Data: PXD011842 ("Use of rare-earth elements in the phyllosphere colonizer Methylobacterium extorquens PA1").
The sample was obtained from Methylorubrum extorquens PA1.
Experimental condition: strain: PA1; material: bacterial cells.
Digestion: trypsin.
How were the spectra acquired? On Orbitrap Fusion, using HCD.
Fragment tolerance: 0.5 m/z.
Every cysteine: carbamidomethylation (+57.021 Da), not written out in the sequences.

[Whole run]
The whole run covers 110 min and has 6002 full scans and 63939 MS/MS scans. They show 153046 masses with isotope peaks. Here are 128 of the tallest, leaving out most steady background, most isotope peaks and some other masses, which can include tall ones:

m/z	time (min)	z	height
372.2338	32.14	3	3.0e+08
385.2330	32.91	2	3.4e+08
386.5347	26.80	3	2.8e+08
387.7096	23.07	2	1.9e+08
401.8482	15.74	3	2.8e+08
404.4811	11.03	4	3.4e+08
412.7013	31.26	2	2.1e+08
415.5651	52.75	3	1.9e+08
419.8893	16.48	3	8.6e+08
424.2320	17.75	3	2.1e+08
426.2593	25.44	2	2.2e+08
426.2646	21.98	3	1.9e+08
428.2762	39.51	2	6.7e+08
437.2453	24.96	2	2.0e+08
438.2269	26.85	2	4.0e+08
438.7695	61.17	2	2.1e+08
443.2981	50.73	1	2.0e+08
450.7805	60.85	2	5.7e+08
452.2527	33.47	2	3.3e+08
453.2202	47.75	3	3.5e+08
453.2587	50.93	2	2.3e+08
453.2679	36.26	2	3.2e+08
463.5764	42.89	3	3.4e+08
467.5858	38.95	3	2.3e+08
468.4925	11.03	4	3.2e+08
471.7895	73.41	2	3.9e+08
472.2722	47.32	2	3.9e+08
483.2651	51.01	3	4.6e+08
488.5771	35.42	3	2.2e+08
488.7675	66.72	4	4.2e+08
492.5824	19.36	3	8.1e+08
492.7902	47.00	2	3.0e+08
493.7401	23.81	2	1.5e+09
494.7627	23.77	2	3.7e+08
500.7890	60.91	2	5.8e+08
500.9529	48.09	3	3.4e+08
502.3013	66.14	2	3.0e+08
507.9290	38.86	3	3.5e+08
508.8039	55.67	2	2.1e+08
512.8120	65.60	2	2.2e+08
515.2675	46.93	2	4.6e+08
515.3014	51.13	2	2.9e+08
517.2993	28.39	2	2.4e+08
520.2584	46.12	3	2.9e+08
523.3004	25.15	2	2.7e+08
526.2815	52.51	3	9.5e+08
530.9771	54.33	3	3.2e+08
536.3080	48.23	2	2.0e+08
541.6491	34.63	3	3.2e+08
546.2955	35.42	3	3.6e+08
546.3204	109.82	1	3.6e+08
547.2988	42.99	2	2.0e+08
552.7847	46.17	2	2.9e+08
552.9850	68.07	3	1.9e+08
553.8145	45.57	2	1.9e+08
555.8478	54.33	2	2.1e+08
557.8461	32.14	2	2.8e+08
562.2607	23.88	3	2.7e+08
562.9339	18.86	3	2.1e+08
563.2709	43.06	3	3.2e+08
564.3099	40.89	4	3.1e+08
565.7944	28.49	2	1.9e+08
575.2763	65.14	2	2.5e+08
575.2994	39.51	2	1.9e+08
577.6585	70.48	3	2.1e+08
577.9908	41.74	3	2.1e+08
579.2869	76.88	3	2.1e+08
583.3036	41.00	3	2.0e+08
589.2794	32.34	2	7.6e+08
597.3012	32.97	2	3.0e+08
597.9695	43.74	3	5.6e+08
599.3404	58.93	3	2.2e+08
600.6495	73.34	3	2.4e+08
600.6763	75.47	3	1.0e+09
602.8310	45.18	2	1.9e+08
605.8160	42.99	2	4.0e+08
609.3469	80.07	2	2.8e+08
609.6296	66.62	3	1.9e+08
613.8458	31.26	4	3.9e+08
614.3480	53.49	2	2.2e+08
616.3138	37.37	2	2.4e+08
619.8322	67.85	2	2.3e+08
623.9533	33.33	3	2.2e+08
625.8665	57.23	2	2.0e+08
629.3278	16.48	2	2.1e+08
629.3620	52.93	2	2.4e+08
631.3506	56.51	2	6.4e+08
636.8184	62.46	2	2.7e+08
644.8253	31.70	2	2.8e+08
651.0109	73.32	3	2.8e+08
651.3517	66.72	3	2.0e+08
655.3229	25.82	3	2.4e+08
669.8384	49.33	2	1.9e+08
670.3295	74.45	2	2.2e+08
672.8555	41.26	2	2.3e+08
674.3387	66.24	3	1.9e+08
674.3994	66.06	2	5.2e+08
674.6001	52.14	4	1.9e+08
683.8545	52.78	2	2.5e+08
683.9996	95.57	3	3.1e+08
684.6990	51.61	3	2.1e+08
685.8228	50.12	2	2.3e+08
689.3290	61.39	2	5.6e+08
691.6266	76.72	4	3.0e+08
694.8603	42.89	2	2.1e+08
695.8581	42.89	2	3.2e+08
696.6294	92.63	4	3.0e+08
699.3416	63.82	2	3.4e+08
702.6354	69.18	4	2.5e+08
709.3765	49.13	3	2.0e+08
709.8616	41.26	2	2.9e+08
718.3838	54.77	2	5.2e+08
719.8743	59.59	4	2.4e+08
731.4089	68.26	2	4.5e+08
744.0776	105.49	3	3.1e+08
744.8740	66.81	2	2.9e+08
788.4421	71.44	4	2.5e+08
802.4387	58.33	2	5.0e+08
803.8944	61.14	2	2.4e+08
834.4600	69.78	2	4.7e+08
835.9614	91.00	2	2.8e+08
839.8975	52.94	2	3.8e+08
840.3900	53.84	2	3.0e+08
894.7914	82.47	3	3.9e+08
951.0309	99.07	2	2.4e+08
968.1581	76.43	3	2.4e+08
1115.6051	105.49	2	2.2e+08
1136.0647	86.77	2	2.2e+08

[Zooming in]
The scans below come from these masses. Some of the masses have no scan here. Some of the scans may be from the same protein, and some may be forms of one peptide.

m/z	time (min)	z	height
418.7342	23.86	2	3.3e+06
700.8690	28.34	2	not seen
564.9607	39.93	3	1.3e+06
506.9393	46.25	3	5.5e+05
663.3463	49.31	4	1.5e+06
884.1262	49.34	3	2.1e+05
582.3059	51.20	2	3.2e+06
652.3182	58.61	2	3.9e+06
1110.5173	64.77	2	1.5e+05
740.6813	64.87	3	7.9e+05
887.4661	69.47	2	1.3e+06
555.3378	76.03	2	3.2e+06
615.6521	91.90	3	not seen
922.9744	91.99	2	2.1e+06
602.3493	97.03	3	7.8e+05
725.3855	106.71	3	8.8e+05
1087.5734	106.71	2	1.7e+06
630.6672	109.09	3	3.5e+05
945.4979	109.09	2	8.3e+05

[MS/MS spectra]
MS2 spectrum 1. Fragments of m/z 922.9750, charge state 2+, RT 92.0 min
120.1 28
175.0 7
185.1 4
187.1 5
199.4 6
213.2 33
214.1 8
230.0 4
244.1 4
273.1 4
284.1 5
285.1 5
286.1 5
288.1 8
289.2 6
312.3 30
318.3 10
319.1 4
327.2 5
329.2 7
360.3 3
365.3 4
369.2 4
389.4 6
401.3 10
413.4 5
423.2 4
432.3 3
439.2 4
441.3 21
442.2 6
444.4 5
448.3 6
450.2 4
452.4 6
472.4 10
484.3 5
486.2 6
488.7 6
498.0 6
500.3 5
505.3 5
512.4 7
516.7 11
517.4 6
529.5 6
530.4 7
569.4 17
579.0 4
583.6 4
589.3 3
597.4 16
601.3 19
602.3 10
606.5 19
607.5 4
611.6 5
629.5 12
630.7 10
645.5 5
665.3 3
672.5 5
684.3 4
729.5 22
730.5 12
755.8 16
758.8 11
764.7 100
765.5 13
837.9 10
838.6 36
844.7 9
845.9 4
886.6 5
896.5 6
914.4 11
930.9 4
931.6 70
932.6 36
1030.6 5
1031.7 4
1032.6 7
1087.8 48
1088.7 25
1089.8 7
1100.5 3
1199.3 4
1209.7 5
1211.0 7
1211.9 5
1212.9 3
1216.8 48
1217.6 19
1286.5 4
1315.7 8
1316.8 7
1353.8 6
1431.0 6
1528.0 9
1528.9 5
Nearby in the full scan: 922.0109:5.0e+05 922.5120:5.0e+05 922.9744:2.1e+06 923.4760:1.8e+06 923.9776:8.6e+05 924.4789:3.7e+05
Peak identities: 288.1 is y2 +IR; 401.3 is y3 +L; 472.4 is y4 +A; 672.5 is y6 +AE; 729.5 is y7 +G; 844.7 is y8 +D; 931.6 is y9 +S; 1030.6 is y10 +V; 1087.8 is y11 +G; 1216.8 is y12 +E; 1315.7 is y13 +V; 1528.0 is y15 +PD; 764.7 is y15^2; 837.9 is y16^2 +F; 318.3 is b3 +LGF; 530.4 is b5 +PD; 629.5 is b6 +V; 512.4 is b5-18; 896.5 is b9-18; 886.6 is a9; 601.3 is y5 or a6; 120.1 is immonium F; 845.9 is y8+i; 932.6 is y9+i; 1031.7 is y10+i; 1088.7 is y11+i; 1217.6 is y12+i; 1316.8 is y13+i; 1528.9 is y15+i
Candidates: {"LGFPDVEGVSDGAEALIR": 0.99}
From: Response regulator (BK022_16090, A0A1S1P436, Methylorubrum extorquens)

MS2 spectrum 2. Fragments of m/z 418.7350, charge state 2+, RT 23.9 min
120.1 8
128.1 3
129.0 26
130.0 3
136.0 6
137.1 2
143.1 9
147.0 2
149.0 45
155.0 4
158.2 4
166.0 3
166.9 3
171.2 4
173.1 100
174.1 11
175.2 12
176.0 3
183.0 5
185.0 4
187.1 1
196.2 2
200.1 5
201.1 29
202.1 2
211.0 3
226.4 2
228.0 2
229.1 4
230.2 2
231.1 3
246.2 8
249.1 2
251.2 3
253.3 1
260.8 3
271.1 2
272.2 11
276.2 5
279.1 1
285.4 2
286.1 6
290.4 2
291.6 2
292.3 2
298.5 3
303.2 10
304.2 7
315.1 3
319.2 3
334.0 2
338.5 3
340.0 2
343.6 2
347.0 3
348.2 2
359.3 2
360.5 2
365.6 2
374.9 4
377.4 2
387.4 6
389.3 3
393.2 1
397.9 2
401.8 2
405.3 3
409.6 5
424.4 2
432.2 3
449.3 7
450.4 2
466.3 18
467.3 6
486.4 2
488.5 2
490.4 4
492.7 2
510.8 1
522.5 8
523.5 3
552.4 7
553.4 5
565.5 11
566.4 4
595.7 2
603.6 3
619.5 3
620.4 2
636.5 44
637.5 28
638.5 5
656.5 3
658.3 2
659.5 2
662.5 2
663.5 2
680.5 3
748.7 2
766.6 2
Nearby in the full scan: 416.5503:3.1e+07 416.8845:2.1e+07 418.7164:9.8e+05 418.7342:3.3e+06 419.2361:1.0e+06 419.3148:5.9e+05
Peak identities: 175.2 is y1 +R; 246.2 is y2 +A; 303.2 is y3 +G; 466.3 is y4 +Y; 565.5 is y5 +V; 636.5 is y6 +A; 201.1 is b2 +TV; 272.2 is b3 +A; 158.2 is y1-17; 286.1 is y3-17; 173.1 is a2; 467.3 is y4+i; 566.4 is y5+i
Candidates: {"TVAVYGAR": 0.99}
From: AAA family ATPase (BK022_17935, A0A1S1P4R8, Methylorubrum extorquens)

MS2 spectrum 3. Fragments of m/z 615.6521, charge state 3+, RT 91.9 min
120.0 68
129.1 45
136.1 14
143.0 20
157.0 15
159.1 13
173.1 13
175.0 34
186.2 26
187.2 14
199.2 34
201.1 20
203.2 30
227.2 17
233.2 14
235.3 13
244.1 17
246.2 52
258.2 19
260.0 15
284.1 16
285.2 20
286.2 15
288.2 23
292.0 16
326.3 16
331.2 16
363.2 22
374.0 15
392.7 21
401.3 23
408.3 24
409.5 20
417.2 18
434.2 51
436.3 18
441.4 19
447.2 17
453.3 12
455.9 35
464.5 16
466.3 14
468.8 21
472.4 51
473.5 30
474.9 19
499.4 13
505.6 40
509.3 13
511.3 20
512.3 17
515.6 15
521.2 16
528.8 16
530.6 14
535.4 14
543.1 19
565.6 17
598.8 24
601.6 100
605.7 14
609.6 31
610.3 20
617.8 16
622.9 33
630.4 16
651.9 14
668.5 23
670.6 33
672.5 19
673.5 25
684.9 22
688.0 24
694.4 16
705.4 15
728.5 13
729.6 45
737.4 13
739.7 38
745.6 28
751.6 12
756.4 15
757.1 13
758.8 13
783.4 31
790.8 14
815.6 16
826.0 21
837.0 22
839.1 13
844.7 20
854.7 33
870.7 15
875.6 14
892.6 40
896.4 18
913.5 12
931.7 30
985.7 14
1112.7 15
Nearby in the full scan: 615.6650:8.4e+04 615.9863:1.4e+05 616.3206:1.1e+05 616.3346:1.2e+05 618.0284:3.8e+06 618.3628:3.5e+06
The same neutral mass as scan 1, at another charge and at about the same time. Recurring here: that scan's y2, y3, y4, y6, y7, y8 and y9.
Peak identities: 175.0 is y1 +R; 288.2 is y2 +I; 401.3 is y3 +L; 472.4 is y4 +A; 601.6 is y5 +E; 672.5 is y6 +A; 729.6 is y7 +G; 844.7 is y8 +D; 931.7 is y9 +S; 466.3 is y9^2; 815.6 is b8; 622.9 is b13^2; 120.0 is immonium F
Candidates: {"LGFPDVEGVSDGAEALIR": 0.99}
From: Response regulator (BK022_16090, A0A1S1P436, Methylorubrum extorquens)

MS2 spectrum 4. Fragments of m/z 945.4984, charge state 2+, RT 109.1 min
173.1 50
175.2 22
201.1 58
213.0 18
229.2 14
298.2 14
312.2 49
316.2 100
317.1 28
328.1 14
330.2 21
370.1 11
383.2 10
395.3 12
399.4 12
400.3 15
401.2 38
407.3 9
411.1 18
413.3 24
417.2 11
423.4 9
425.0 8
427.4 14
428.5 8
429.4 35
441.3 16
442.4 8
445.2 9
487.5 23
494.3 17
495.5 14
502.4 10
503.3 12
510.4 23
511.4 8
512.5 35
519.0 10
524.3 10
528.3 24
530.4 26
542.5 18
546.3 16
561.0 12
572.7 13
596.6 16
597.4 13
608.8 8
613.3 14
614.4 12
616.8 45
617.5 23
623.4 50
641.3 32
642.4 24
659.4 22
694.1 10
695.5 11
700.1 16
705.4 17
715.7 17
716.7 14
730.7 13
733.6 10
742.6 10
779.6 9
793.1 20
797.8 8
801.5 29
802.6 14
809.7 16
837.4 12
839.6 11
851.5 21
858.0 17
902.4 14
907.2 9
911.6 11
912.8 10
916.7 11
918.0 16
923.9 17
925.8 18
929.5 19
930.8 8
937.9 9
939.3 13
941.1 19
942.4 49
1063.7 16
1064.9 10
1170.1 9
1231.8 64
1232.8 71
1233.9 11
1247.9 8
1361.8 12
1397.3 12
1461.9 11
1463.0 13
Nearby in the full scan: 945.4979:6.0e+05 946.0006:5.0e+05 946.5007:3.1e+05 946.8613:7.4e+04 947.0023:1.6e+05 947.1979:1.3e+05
Peak identities: 175.2 is y1 +R; 401.2 is y3 +LL; 801.5 is y7; 916.7 is y8 +D; 1063.7 is y9 +F; 1231.8 is y11 +PA; 616.8 is y11^2; 1461.9 is y13 +TE; 201.1 is b2 +TV; 316.2 is b3 +D; 429.4 is b4 +L; 530.4 is b5 +T; 659.4 is b6 +E; 298.2 is b3-18; 411.1 is b4-18; 512.5 is b5-18; 641.3 is b6-18; 173.1 is a2; 502.4 is a5; 802.6 is y7+i; 1064.9 is y9+i
Candidates: {"TVDLTEPAFDALTDLLR": 0.99}
From: AAA family ATPase (BK022_17935, A0A1S1P4R8, Methylorubrum extorquens)

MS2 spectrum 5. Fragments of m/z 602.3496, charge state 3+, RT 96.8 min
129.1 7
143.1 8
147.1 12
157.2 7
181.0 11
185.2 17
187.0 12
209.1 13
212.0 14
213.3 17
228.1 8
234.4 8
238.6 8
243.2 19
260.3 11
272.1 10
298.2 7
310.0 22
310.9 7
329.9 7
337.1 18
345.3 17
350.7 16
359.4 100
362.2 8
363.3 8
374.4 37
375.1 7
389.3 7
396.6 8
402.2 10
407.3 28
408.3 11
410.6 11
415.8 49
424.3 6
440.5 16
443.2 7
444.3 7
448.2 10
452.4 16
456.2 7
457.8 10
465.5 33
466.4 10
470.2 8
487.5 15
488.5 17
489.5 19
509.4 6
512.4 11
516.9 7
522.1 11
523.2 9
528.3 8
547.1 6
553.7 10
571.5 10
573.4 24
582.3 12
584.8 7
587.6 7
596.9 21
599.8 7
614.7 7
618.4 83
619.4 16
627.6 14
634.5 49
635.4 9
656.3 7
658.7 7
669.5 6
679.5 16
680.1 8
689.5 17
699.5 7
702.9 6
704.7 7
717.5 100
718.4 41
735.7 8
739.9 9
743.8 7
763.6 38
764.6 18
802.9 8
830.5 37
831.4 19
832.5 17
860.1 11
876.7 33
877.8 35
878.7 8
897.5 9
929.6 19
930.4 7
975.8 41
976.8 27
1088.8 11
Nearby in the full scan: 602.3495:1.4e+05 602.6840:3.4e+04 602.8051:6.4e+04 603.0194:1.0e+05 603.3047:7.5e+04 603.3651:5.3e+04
Peak identities: 147.1 is y1 +K; 260.3 is y2 +L; 374.4 is y3 +N; 487.5 is y4 +L; 634.5 is y5 +F; 763.6 is y6 +E; 876.7 is y7 +L; 975.8 is y8 +V; 488.5 is y8^2; 1088.8 is y9 +I; 407.3 is b4; 618.4 is b6 +PN; 310.0 is b6^2; 717.5 is b7 +V; 359.4 is b7^2; 830.5 is b8 +I; 415.8 is b8^2; 929.6 is b9 +V; 465.5 is b9^2; 522.1 is b10^2 +L; 389.3 is b4-18; 699.5 is b7-18; 689.5 is a7; 619.4 is b6+i; 635.4 is y5+i; 718.4 is b7+i; 764.6 is y6+i; 831.4 is b8+i; 976.8 is y8+i
Candidates: {"HAPTPNVIVLEFLNLK": 0.99}
From: AAA family ATPase (BK022_17935, A0A1S1P4R8, Methylorubrum extorquens)

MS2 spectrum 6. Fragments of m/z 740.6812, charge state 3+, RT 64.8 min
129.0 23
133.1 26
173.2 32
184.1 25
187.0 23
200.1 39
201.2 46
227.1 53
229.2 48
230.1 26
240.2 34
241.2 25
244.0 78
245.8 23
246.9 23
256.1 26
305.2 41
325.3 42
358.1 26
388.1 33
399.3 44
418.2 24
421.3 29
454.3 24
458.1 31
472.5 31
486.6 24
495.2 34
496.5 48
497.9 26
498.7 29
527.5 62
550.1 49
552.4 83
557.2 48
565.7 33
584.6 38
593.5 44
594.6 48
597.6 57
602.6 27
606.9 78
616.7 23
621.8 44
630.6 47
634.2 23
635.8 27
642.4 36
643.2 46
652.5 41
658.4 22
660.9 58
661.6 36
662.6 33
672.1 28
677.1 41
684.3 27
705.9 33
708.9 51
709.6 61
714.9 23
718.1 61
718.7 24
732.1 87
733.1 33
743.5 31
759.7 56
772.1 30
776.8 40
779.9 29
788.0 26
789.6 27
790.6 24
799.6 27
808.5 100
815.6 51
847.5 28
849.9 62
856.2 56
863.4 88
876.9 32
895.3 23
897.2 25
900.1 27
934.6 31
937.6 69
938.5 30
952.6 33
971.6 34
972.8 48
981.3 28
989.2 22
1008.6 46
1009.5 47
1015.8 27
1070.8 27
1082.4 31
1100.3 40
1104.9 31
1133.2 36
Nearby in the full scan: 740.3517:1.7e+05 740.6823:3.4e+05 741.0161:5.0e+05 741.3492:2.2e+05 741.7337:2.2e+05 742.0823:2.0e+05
Peak identities: 305.2 is y3 +GTK; 808.5 is y7; 937.6 is y8 +E; 1008.6 is y9 +A; 989.2 is y17^2; 454.3 is b4; 743.5 is b6 +EC; 971.6 is b8 +LD; 486.6 is b8^2; 550.1 is b9^2 +Q; 606.9 is b10^2 +L; 642.4 is b11^2 +A; 129.0 is y1-18; 938.5 is y8+i
Candidates: {"SRPLECLDQLAEVCDEGTK": 0.99}
From: AAA family ATPase (BK022_17935, A0A1S1P4R8, Methylorubrum extorquens)

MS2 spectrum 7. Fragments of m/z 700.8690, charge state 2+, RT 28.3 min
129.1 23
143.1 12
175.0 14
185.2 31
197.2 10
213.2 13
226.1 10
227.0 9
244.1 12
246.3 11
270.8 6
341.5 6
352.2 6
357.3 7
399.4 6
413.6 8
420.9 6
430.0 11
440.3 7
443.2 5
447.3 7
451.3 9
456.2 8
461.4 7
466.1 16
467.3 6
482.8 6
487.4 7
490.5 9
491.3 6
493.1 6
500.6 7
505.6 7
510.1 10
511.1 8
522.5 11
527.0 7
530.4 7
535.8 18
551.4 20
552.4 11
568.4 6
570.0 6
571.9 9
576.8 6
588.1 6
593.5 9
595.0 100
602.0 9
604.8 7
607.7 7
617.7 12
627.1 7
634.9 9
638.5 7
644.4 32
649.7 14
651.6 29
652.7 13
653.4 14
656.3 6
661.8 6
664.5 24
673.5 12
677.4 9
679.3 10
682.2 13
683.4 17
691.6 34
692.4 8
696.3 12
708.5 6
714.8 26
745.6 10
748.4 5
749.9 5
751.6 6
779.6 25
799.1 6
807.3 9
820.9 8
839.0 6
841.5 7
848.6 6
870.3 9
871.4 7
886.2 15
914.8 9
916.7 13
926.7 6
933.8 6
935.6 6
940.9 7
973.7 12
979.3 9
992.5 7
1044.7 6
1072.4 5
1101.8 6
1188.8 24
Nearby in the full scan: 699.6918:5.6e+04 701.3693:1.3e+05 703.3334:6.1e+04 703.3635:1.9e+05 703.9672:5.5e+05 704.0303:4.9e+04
Peak identities: 246.3 is y2 +AR; 522.5 is y4 +YI; 593.5 is y5 +A; 664.5 is y6 +A; 779.6 is y7 +D; 916.7 is y8 +H; 973.7 is y9 +G; 1044.7 is y10 +A; 1101.8 is y11 +G; 551.4 is y11^2; 1188.8 is y12 +S; 595.0 is y12^2; 644.4 is y13^2 +V; 213.2 is b2 +IV; 357.3 is b4 +SG; 341.5 is y3-18; 185.2 is a2; 691.6 is p-18^2
Candidates: {"IVSGAGHDAAYIAR": 0.99}
From: N-carbamyl-L-amino acid hydrolase (Amidase, hydantoinase/carbamoylase family) (TK0001_4815, A0A2N9AVX6, Methylorubrum extorquens)

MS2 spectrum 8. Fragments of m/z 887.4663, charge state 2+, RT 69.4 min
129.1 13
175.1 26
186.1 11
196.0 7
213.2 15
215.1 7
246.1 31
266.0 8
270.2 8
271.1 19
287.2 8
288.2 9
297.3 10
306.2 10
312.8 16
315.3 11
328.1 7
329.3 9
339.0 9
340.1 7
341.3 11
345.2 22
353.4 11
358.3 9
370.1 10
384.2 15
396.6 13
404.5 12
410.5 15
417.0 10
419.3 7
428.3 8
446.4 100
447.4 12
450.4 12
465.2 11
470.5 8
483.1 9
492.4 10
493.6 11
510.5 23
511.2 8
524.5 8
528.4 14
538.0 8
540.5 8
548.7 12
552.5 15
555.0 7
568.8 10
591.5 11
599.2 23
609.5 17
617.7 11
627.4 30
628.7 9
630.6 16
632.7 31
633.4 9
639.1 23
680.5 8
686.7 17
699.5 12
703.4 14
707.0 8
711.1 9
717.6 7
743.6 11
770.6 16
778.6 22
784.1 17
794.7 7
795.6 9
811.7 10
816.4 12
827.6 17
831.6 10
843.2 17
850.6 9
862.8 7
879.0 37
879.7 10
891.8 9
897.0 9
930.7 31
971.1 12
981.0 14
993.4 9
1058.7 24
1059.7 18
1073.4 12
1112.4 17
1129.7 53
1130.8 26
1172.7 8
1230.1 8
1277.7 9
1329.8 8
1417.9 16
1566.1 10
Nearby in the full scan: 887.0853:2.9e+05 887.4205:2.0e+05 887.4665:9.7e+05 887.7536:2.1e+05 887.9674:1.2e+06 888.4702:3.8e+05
Peak identities: 175.1 is y1 +R; 246.1 is y2 +A; 345.2 is y3 +V; 446.4 is y4 +T; 632.7 is y5 +W; 703.4 is y6 +A; 816.4 is y7 +L; 930.7 is y8 +N; 1058.7 is y9 +Q; 1129.7 is y10 +A; 1329.8 is y12 +TV; 271.1 is b4; 358.3 is b5 +S; 328.1 is y3-17; 196.0 is b3-18; 528.4 is b7-18; 627.4 is b8-18; 186.1 is a3; 447.4 is y4+i; 1059.7 is y9+i; 1130.8 is y10+i
Candidates: {"GGVGSSTVAQNLAWTVAR": 0.99}
From: AAA family ATPase (BK022_17935, A0A1S1P4R8, Methylorubrum extorquens)

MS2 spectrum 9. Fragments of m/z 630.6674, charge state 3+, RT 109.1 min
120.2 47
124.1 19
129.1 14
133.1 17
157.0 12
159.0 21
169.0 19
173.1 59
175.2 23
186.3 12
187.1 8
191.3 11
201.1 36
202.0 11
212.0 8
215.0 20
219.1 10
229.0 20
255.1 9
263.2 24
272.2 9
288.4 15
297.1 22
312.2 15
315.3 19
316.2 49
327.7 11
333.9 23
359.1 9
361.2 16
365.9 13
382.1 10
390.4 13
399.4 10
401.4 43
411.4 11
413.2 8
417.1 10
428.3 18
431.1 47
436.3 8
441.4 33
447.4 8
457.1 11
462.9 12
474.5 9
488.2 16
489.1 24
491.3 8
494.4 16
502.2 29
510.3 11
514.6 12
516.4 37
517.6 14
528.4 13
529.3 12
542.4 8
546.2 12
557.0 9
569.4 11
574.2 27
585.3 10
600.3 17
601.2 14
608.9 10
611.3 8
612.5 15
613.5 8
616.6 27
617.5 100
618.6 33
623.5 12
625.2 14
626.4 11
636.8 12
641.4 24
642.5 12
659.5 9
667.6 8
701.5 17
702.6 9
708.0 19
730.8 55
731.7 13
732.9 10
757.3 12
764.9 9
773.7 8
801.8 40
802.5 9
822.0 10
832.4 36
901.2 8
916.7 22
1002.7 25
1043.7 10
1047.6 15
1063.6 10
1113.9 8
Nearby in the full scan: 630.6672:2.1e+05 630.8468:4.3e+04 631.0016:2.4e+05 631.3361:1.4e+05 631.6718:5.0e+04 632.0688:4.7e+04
The same neutral mass as scan 4, at another charge and at about the same time. The peaks in common include that scan's b3, b6, y1, y3, y7, y8, y9 and y11^2.
Peak identities: 175.2 is y1 +R; 401.4 is y3 +LL; 516.4 is y4 +D; 617.5 is y5 +T; 730.8 is y6 +L; 801.8 is y7 +A; 916.7 is y8 +D; 1063.6 is y9 +F; 616.6 is y11^2 +PA; 201.1 is b2 +TV; 316.2 is b3 +D; 659.5 is b6 +LTE; 641.4 is b6-18; 173.1 is a2; 288.4 is y2 or a3; 120.2 is immonium F; 517.6 is y4+i; 618.6 is y5+i; 642.5 is b6-18+i
Candidates: {"TVDLTEPAFDALTDLLR": 0.99}
From: AAA family ATPase (BK022_17935, A0A1S1P4R8, Methylorubrum extorquens)

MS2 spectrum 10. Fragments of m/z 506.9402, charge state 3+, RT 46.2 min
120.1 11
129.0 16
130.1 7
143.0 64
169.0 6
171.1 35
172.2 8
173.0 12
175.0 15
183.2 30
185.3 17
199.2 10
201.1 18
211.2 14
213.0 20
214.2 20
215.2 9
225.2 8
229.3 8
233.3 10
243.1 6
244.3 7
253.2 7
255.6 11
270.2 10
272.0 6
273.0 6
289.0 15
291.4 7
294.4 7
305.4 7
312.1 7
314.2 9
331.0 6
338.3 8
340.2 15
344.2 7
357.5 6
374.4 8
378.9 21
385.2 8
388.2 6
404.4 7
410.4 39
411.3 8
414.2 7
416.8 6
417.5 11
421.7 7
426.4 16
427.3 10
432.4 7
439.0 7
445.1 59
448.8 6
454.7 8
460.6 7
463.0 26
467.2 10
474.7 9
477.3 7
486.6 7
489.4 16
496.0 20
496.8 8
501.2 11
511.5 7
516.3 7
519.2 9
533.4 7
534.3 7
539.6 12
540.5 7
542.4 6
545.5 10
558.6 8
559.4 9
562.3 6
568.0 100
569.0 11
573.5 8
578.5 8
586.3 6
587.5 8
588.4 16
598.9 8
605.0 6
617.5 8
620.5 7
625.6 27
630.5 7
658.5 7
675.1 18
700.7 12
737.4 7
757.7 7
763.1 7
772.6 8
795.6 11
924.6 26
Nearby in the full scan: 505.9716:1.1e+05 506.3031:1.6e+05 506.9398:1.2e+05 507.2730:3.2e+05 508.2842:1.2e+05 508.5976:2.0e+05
Peak identities: 175.0 is y1 +R; 426.4 is y4 +HGG; 924.6 is y9; 463.0 is y9^2; 519.2 is y10^2 +I; 568.0 is y11^2 +P; 625.6 is y12^2 +D; 417.5 is y12^3; 675.1 is y13^2 +V; 171.1 is b2 +AV; 270.2 is b3 +V; 385.2 is b4 +D; 143.0 is a2; 795.6 is y8 or b8; 501.2 is p-18^3
Candidates: {"AVVDPIEANALHGGR": 0.99}
From: Putative chloride channel protein (TK0001_3010, A0A2N9AQP1, Methylorubrum extorquens)

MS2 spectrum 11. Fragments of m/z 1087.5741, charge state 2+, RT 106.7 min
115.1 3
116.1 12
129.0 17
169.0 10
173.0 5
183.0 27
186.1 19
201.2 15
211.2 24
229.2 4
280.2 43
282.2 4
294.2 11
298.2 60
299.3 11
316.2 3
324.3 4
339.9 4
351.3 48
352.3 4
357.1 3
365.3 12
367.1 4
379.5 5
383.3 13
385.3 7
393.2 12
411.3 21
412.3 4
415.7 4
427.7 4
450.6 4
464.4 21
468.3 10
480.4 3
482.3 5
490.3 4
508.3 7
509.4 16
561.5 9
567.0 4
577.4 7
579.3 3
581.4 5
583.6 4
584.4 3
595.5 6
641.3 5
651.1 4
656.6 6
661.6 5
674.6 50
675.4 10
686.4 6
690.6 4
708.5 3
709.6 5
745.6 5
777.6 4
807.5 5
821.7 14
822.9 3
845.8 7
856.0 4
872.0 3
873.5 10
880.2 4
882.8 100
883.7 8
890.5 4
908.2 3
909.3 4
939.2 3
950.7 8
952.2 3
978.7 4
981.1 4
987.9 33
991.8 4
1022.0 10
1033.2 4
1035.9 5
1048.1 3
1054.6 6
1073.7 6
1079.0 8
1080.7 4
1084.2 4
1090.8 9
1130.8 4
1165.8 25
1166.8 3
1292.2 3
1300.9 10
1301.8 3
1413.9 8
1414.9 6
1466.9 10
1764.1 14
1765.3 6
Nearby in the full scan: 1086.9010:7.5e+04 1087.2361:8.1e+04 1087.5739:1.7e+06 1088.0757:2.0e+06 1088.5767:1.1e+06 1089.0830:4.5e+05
Peak identities: 294.2 is y2 +KF; 351.3 is y3 +G; 464.4 is y4 +L; 577.4 is y5 +L; 674.6 is y6 +P; 821.7 is y7 +F; 950.7 is y8 +E; 1165.8 is y10 +SQ; 583.6 is y10^2; 1466.9 is y13 +STL; 1764.1 is y16 +PAE; 882.8 is y16^2; 939.2 is y17^2 +L; 987.9 is y18^2 +P; 201.2 is b2 +EA; 298.2 is b3 +P; 411.3 is b4 +L; 508.3 is b5 +P; 579.3 is b6 +A; 708.5 is b7 +E; 873.5 is y16-18^2; 183.0 is b2-18; 280.2 is b3-18; 393.2 is b4-18; 490.3 is b5-18; 561.5 is b6-18; 777.6 is b8-18; 383.3 is a4; 480.4 is a5; 352.3 is y3+i; 412.3 is b4+i; 1166.8 is y10+i; 1765.3 is y16+i
Candidates: {"EAPLPAESTLSQEFPLLGKF": 0.99}
From: Response regulator (BK022_16090, A0A1S1P436, Methylorubrum extorquens)

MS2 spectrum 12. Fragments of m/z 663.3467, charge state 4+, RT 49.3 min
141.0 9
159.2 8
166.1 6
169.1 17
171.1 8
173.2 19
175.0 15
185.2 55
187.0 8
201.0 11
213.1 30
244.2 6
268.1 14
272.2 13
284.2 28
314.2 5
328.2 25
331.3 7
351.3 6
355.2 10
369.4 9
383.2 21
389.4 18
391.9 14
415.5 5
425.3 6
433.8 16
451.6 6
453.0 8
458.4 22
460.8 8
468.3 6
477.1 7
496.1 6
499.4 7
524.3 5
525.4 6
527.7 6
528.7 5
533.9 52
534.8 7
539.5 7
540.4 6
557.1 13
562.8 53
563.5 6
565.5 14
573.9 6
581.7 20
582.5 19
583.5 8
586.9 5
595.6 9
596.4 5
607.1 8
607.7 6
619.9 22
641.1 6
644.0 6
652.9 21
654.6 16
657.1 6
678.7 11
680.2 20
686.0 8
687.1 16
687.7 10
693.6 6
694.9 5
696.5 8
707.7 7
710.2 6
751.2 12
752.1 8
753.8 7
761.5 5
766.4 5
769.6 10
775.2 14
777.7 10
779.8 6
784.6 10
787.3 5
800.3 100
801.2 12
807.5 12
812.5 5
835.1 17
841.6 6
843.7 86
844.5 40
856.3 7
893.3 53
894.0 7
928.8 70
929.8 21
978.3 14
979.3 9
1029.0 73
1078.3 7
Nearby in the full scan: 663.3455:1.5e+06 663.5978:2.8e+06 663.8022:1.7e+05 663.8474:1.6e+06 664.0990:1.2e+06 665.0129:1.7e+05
Peak identities: 175.0 is y1 +R; 331.3 is y2 +R; 272.2 is y4^2 +PD; 856.3 is y7 +PSE; 687.1 is y12^2; 458.4 is y12^3; 751.2 is y13^2 +E; 800.3 is y14^2 +P; 533.9 is y14^3; 843.7 is y15^2 +S; 562.8 is y15^3; 893.3 is y16^2 +V; 928.8 is y17^2 +A; 978.3 is y18^2 +V; 1029.0 is y19^2 +T; 1078.3 is y20^2 +V; 775.2 is y22^3 +PA; 213.1 is b2 +VL; 328.2 is b3 +D; 425.3 is b4 +P; 696.5 is b7 +AVT; 314.2 is y2-17; 185.2 is a2
Candidates: {"VLDPAVTVAVSPESTEAKPSEPDRR": 0.99}
From: Flagellar protein FlaG (BK022_18720, A0A1S1P2R6, Methylorubrum extorquens)

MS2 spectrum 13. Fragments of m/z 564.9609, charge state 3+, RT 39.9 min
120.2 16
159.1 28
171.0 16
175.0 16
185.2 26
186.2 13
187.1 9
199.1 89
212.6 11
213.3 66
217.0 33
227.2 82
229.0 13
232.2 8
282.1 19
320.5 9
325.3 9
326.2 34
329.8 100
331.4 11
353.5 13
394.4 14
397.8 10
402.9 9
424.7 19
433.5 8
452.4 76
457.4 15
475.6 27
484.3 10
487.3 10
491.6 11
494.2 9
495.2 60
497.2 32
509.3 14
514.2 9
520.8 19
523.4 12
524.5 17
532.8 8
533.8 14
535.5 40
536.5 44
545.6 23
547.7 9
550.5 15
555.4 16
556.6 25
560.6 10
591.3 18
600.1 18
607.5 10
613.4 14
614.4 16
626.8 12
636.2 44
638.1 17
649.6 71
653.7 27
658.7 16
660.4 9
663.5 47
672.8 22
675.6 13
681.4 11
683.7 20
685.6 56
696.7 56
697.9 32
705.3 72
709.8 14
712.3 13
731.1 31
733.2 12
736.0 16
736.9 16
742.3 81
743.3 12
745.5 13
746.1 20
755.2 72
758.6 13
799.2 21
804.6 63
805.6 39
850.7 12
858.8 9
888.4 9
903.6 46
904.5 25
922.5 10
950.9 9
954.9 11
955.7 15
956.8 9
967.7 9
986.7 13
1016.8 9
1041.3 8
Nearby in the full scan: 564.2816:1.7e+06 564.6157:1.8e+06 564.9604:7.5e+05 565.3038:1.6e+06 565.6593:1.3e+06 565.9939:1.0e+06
Peak identities: nothing assigned
Candidates: not identified

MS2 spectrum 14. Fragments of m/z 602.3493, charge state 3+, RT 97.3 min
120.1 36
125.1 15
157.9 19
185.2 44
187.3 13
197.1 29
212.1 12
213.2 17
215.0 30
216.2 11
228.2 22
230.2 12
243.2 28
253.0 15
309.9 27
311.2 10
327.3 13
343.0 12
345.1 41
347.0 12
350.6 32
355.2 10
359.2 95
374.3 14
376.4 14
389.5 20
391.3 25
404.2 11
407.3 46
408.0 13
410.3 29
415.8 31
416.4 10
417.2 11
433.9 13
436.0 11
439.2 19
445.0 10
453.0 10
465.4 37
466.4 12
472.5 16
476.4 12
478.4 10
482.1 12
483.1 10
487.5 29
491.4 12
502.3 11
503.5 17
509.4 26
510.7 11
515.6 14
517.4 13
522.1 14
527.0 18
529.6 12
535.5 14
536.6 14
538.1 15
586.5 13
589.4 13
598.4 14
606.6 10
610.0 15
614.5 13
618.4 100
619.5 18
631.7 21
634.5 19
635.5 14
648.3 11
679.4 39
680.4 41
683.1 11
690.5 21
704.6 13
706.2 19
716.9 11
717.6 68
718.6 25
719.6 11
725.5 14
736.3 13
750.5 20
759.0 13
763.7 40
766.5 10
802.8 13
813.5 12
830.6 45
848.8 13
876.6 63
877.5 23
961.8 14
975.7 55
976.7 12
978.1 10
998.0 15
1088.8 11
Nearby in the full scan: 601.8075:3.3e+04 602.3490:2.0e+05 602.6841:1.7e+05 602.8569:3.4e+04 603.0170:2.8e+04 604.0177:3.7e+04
Same precursor as scan 5 and at about the same time. Recurring here: that scan's b10^2, y3, y4, y5, y6, y7, y8 and y9.
Peak identities: 374.3 is y3 +NLK; 487.5 is y4 +L; 634.5 is y5 +F; 763.7 is y6 +E; 876.6 is y7 +L; 975.7 is y8 +V; 1088.8 is y9 +I; 750.5 is y13^2; 407.3 is b4; 253.0 is b5^2 +P; 618.4 is b6 +N; 309.9 is b6^2; 717.6 is b7 +V; 359.2 is b7^2; 415.8 is b8^2 +I; 465.4 is b9^2 +V; 522.1 is b10^2 +L; 586.5 is b11^2 +E; 120.1 is immonium F; 619.5 is b6+i; 718.6 is b7+i; 877.5 is y7+i; 976.7 is y8+i
Candidates: {"HAPTPNVIVLEFLNLK": 0.99}
From: AAA family ATPase (BK022_17935, A0A1S1P4R8, Methylorubrum extorquens)

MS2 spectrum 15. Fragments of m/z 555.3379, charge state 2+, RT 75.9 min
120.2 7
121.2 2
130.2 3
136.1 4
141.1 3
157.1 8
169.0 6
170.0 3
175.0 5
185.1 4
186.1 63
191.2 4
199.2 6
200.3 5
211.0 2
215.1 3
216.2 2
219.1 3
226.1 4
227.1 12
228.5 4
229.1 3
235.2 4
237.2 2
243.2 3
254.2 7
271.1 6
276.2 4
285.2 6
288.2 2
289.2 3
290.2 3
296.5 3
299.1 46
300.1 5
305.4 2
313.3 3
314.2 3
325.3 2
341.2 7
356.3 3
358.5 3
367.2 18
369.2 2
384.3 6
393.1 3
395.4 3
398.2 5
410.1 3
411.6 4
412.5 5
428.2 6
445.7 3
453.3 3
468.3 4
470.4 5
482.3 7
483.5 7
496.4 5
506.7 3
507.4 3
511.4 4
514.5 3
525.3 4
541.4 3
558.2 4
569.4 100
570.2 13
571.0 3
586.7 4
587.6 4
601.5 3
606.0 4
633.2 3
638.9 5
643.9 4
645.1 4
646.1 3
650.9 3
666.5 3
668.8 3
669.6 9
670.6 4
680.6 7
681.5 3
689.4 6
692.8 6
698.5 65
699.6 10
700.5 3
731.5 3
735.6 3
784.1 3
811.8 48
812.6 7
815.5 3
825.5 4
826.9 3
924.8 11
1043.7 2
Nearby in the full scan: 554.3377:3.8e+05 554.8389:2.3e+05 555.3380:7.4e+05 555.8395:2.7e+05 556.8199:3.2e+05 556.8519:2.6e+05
Peak identities: 569.4 is y5; 698.5 is y6 +E; 811.8 is y7 +L; 924.8 is y8 +L; 186.1 is b2 +AN; 299.1 is b3 +L; 412.5 is b4 +L; 541.4 is b5 +E; 157.1 is y1-18; 169.0 is b2-17; 384.3 is a4; 699.6 is y6+i; 812.6 is y7+i
Candidates: {"ANLLEPLLAR": 0.99}
From: AAA family ATPase (BK022_17935, A0A1S1P4R8, Methylorubrum extorquens)

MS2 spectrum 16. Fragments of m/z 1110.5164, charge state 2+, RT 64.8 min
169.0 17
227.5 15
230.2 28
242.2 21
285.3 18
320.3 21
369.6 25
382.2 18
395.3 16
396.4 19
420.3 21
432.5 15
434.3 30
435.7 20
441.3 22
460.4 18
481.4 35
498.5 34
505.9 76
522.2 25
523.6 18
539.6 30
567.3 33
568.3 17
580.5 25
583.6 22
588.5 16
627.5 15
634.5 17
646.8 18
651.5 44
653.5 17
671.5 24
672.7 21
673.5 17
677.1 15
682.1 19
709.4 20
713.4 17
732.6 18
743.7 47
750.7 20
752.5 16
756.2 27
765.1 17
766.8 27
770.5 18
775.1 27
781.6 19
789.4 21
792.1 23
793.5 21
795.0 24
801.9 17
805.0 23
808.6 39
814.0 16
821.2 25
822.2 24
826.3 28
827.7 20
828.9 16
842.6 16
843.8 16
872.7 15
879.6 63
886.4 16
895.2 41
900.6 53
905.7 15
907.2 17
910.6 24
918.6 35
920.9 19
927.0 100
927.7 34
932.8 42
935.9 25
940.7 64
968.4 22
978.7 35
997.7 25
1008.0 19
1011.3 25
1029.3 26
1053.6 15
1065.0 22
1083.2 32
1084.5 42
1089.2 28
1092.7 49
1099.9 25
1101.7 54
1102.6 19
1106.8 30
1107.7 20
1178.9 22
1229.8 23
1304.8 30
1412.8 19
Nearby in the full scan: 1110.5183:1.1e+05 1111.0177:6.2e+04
Peak identities: 434.3 is y4; 709.4 is y6 +CD; 808.6 is y7 +V; 940.7 is y16^2; 583.6 is b5; 743.7 is b6 +C; 1099.9 is b9 +LDQ; 1412.8 is b12 +LAE; 227.5 is b2-17; 1101.7 is p-18^2
Candidates: {"SRPLECLDQLAEVCDEGTK": 0.90}
From: AAA family ATPase (BK022_17935, A0A1S1P4R8, Methylorubrum extorquens)

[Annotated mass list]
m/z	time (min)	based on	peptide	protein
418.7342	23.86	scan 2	TVAVYGAR	AAA family ATPase (A0A1S1P4R8)
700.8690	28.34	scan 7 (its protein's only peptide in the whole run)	IVSGAGHDAAYIAR	N-carbamyl-L-amino acid hydrolase (Amidase, hydantoinase/carbamoylase family) (A0A2N9AVX6) (rests on one peptide)
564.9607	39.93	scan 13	unlabelled	-
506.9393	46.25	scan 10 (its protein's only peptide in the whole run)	AVVDPIEANALHGGR	Putative chloride channel protein (A0A2N9AQP1) (rests on one peptide)
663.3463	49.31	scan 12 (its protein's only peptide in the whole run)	VLDPAVTVAVSPESTEAKPSEPDRR	Flagellar protein FlaG (A0A1S1P2R6) (rests on one peptide)
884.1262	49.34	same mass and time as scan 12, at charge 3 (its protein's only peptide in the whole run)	VLDPAVTVAVSPESTEAKPSEPDRR	Flagellar protein FlaG (A0A1S1P2R6) (rests on one peptide)
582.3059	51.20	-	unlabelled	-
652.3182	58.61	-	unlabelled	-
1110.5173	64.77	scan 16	SRPLECLDQLAEVCDEGTK	AAA family ATPase (A0A1S1P4R8)
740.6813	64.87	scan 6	SRPLECLDQLAEVCDEGTK	AAA family ATPase (A0A1S1P4R8)
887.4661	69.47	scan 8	GGVGSSTVAQNLAWTVAR	AAA family ATPase (A0A1S1P4R8)
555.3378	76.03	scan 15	ANLLEPLLAR	AAA family ATPase (A0A1S1P4R8)
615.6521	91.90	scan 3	LGFPDVEGVSDGAEALIR	Response regulator (A0A1S1P436)
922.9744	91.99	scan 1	LGFPDVEGVSDGAEALIR	Response regulator (A0A1S1P436)
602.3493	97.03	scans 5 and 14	HAPTPNVIVLEFLNLK	AAA family ATPase (A0A1S1P4R8)
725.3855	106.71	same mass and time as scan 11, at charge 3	EAPLPAESTLSQEFPLLGKF	Response regulator (A0A1S1P436)
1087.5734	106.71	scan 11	EAPLPAESTLSQEFPLLGKF	Response regulator (A0A1S1P436)
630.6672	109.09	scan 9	TVDLTEPAFDALTDLLR	AAA family ATPase (A0A1S1P4R8)
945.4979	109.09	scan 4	TVDLTEPAFDALTDLLR	AAA family ATPase (A0A1S1P4R8)

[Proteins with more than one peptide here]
- Scans 1, 3 and 11: 2 peptides of Response regulator (BK022_16090, A0A1S1P436, Methylorubrum extorquens). These scans cover residues 27-44 and 131-150 of its 150 residues.
- Scans 2, 4, 5, 6, 8, 9, 14, 15 and 16: 6 peptides of AAA family ATPase (BK022_17935, A0A1S1P4R8, Methylorubrum extorquens). These scans cover residues 63-97, 150-175, 243-259 and 398-407 of its 414 residues.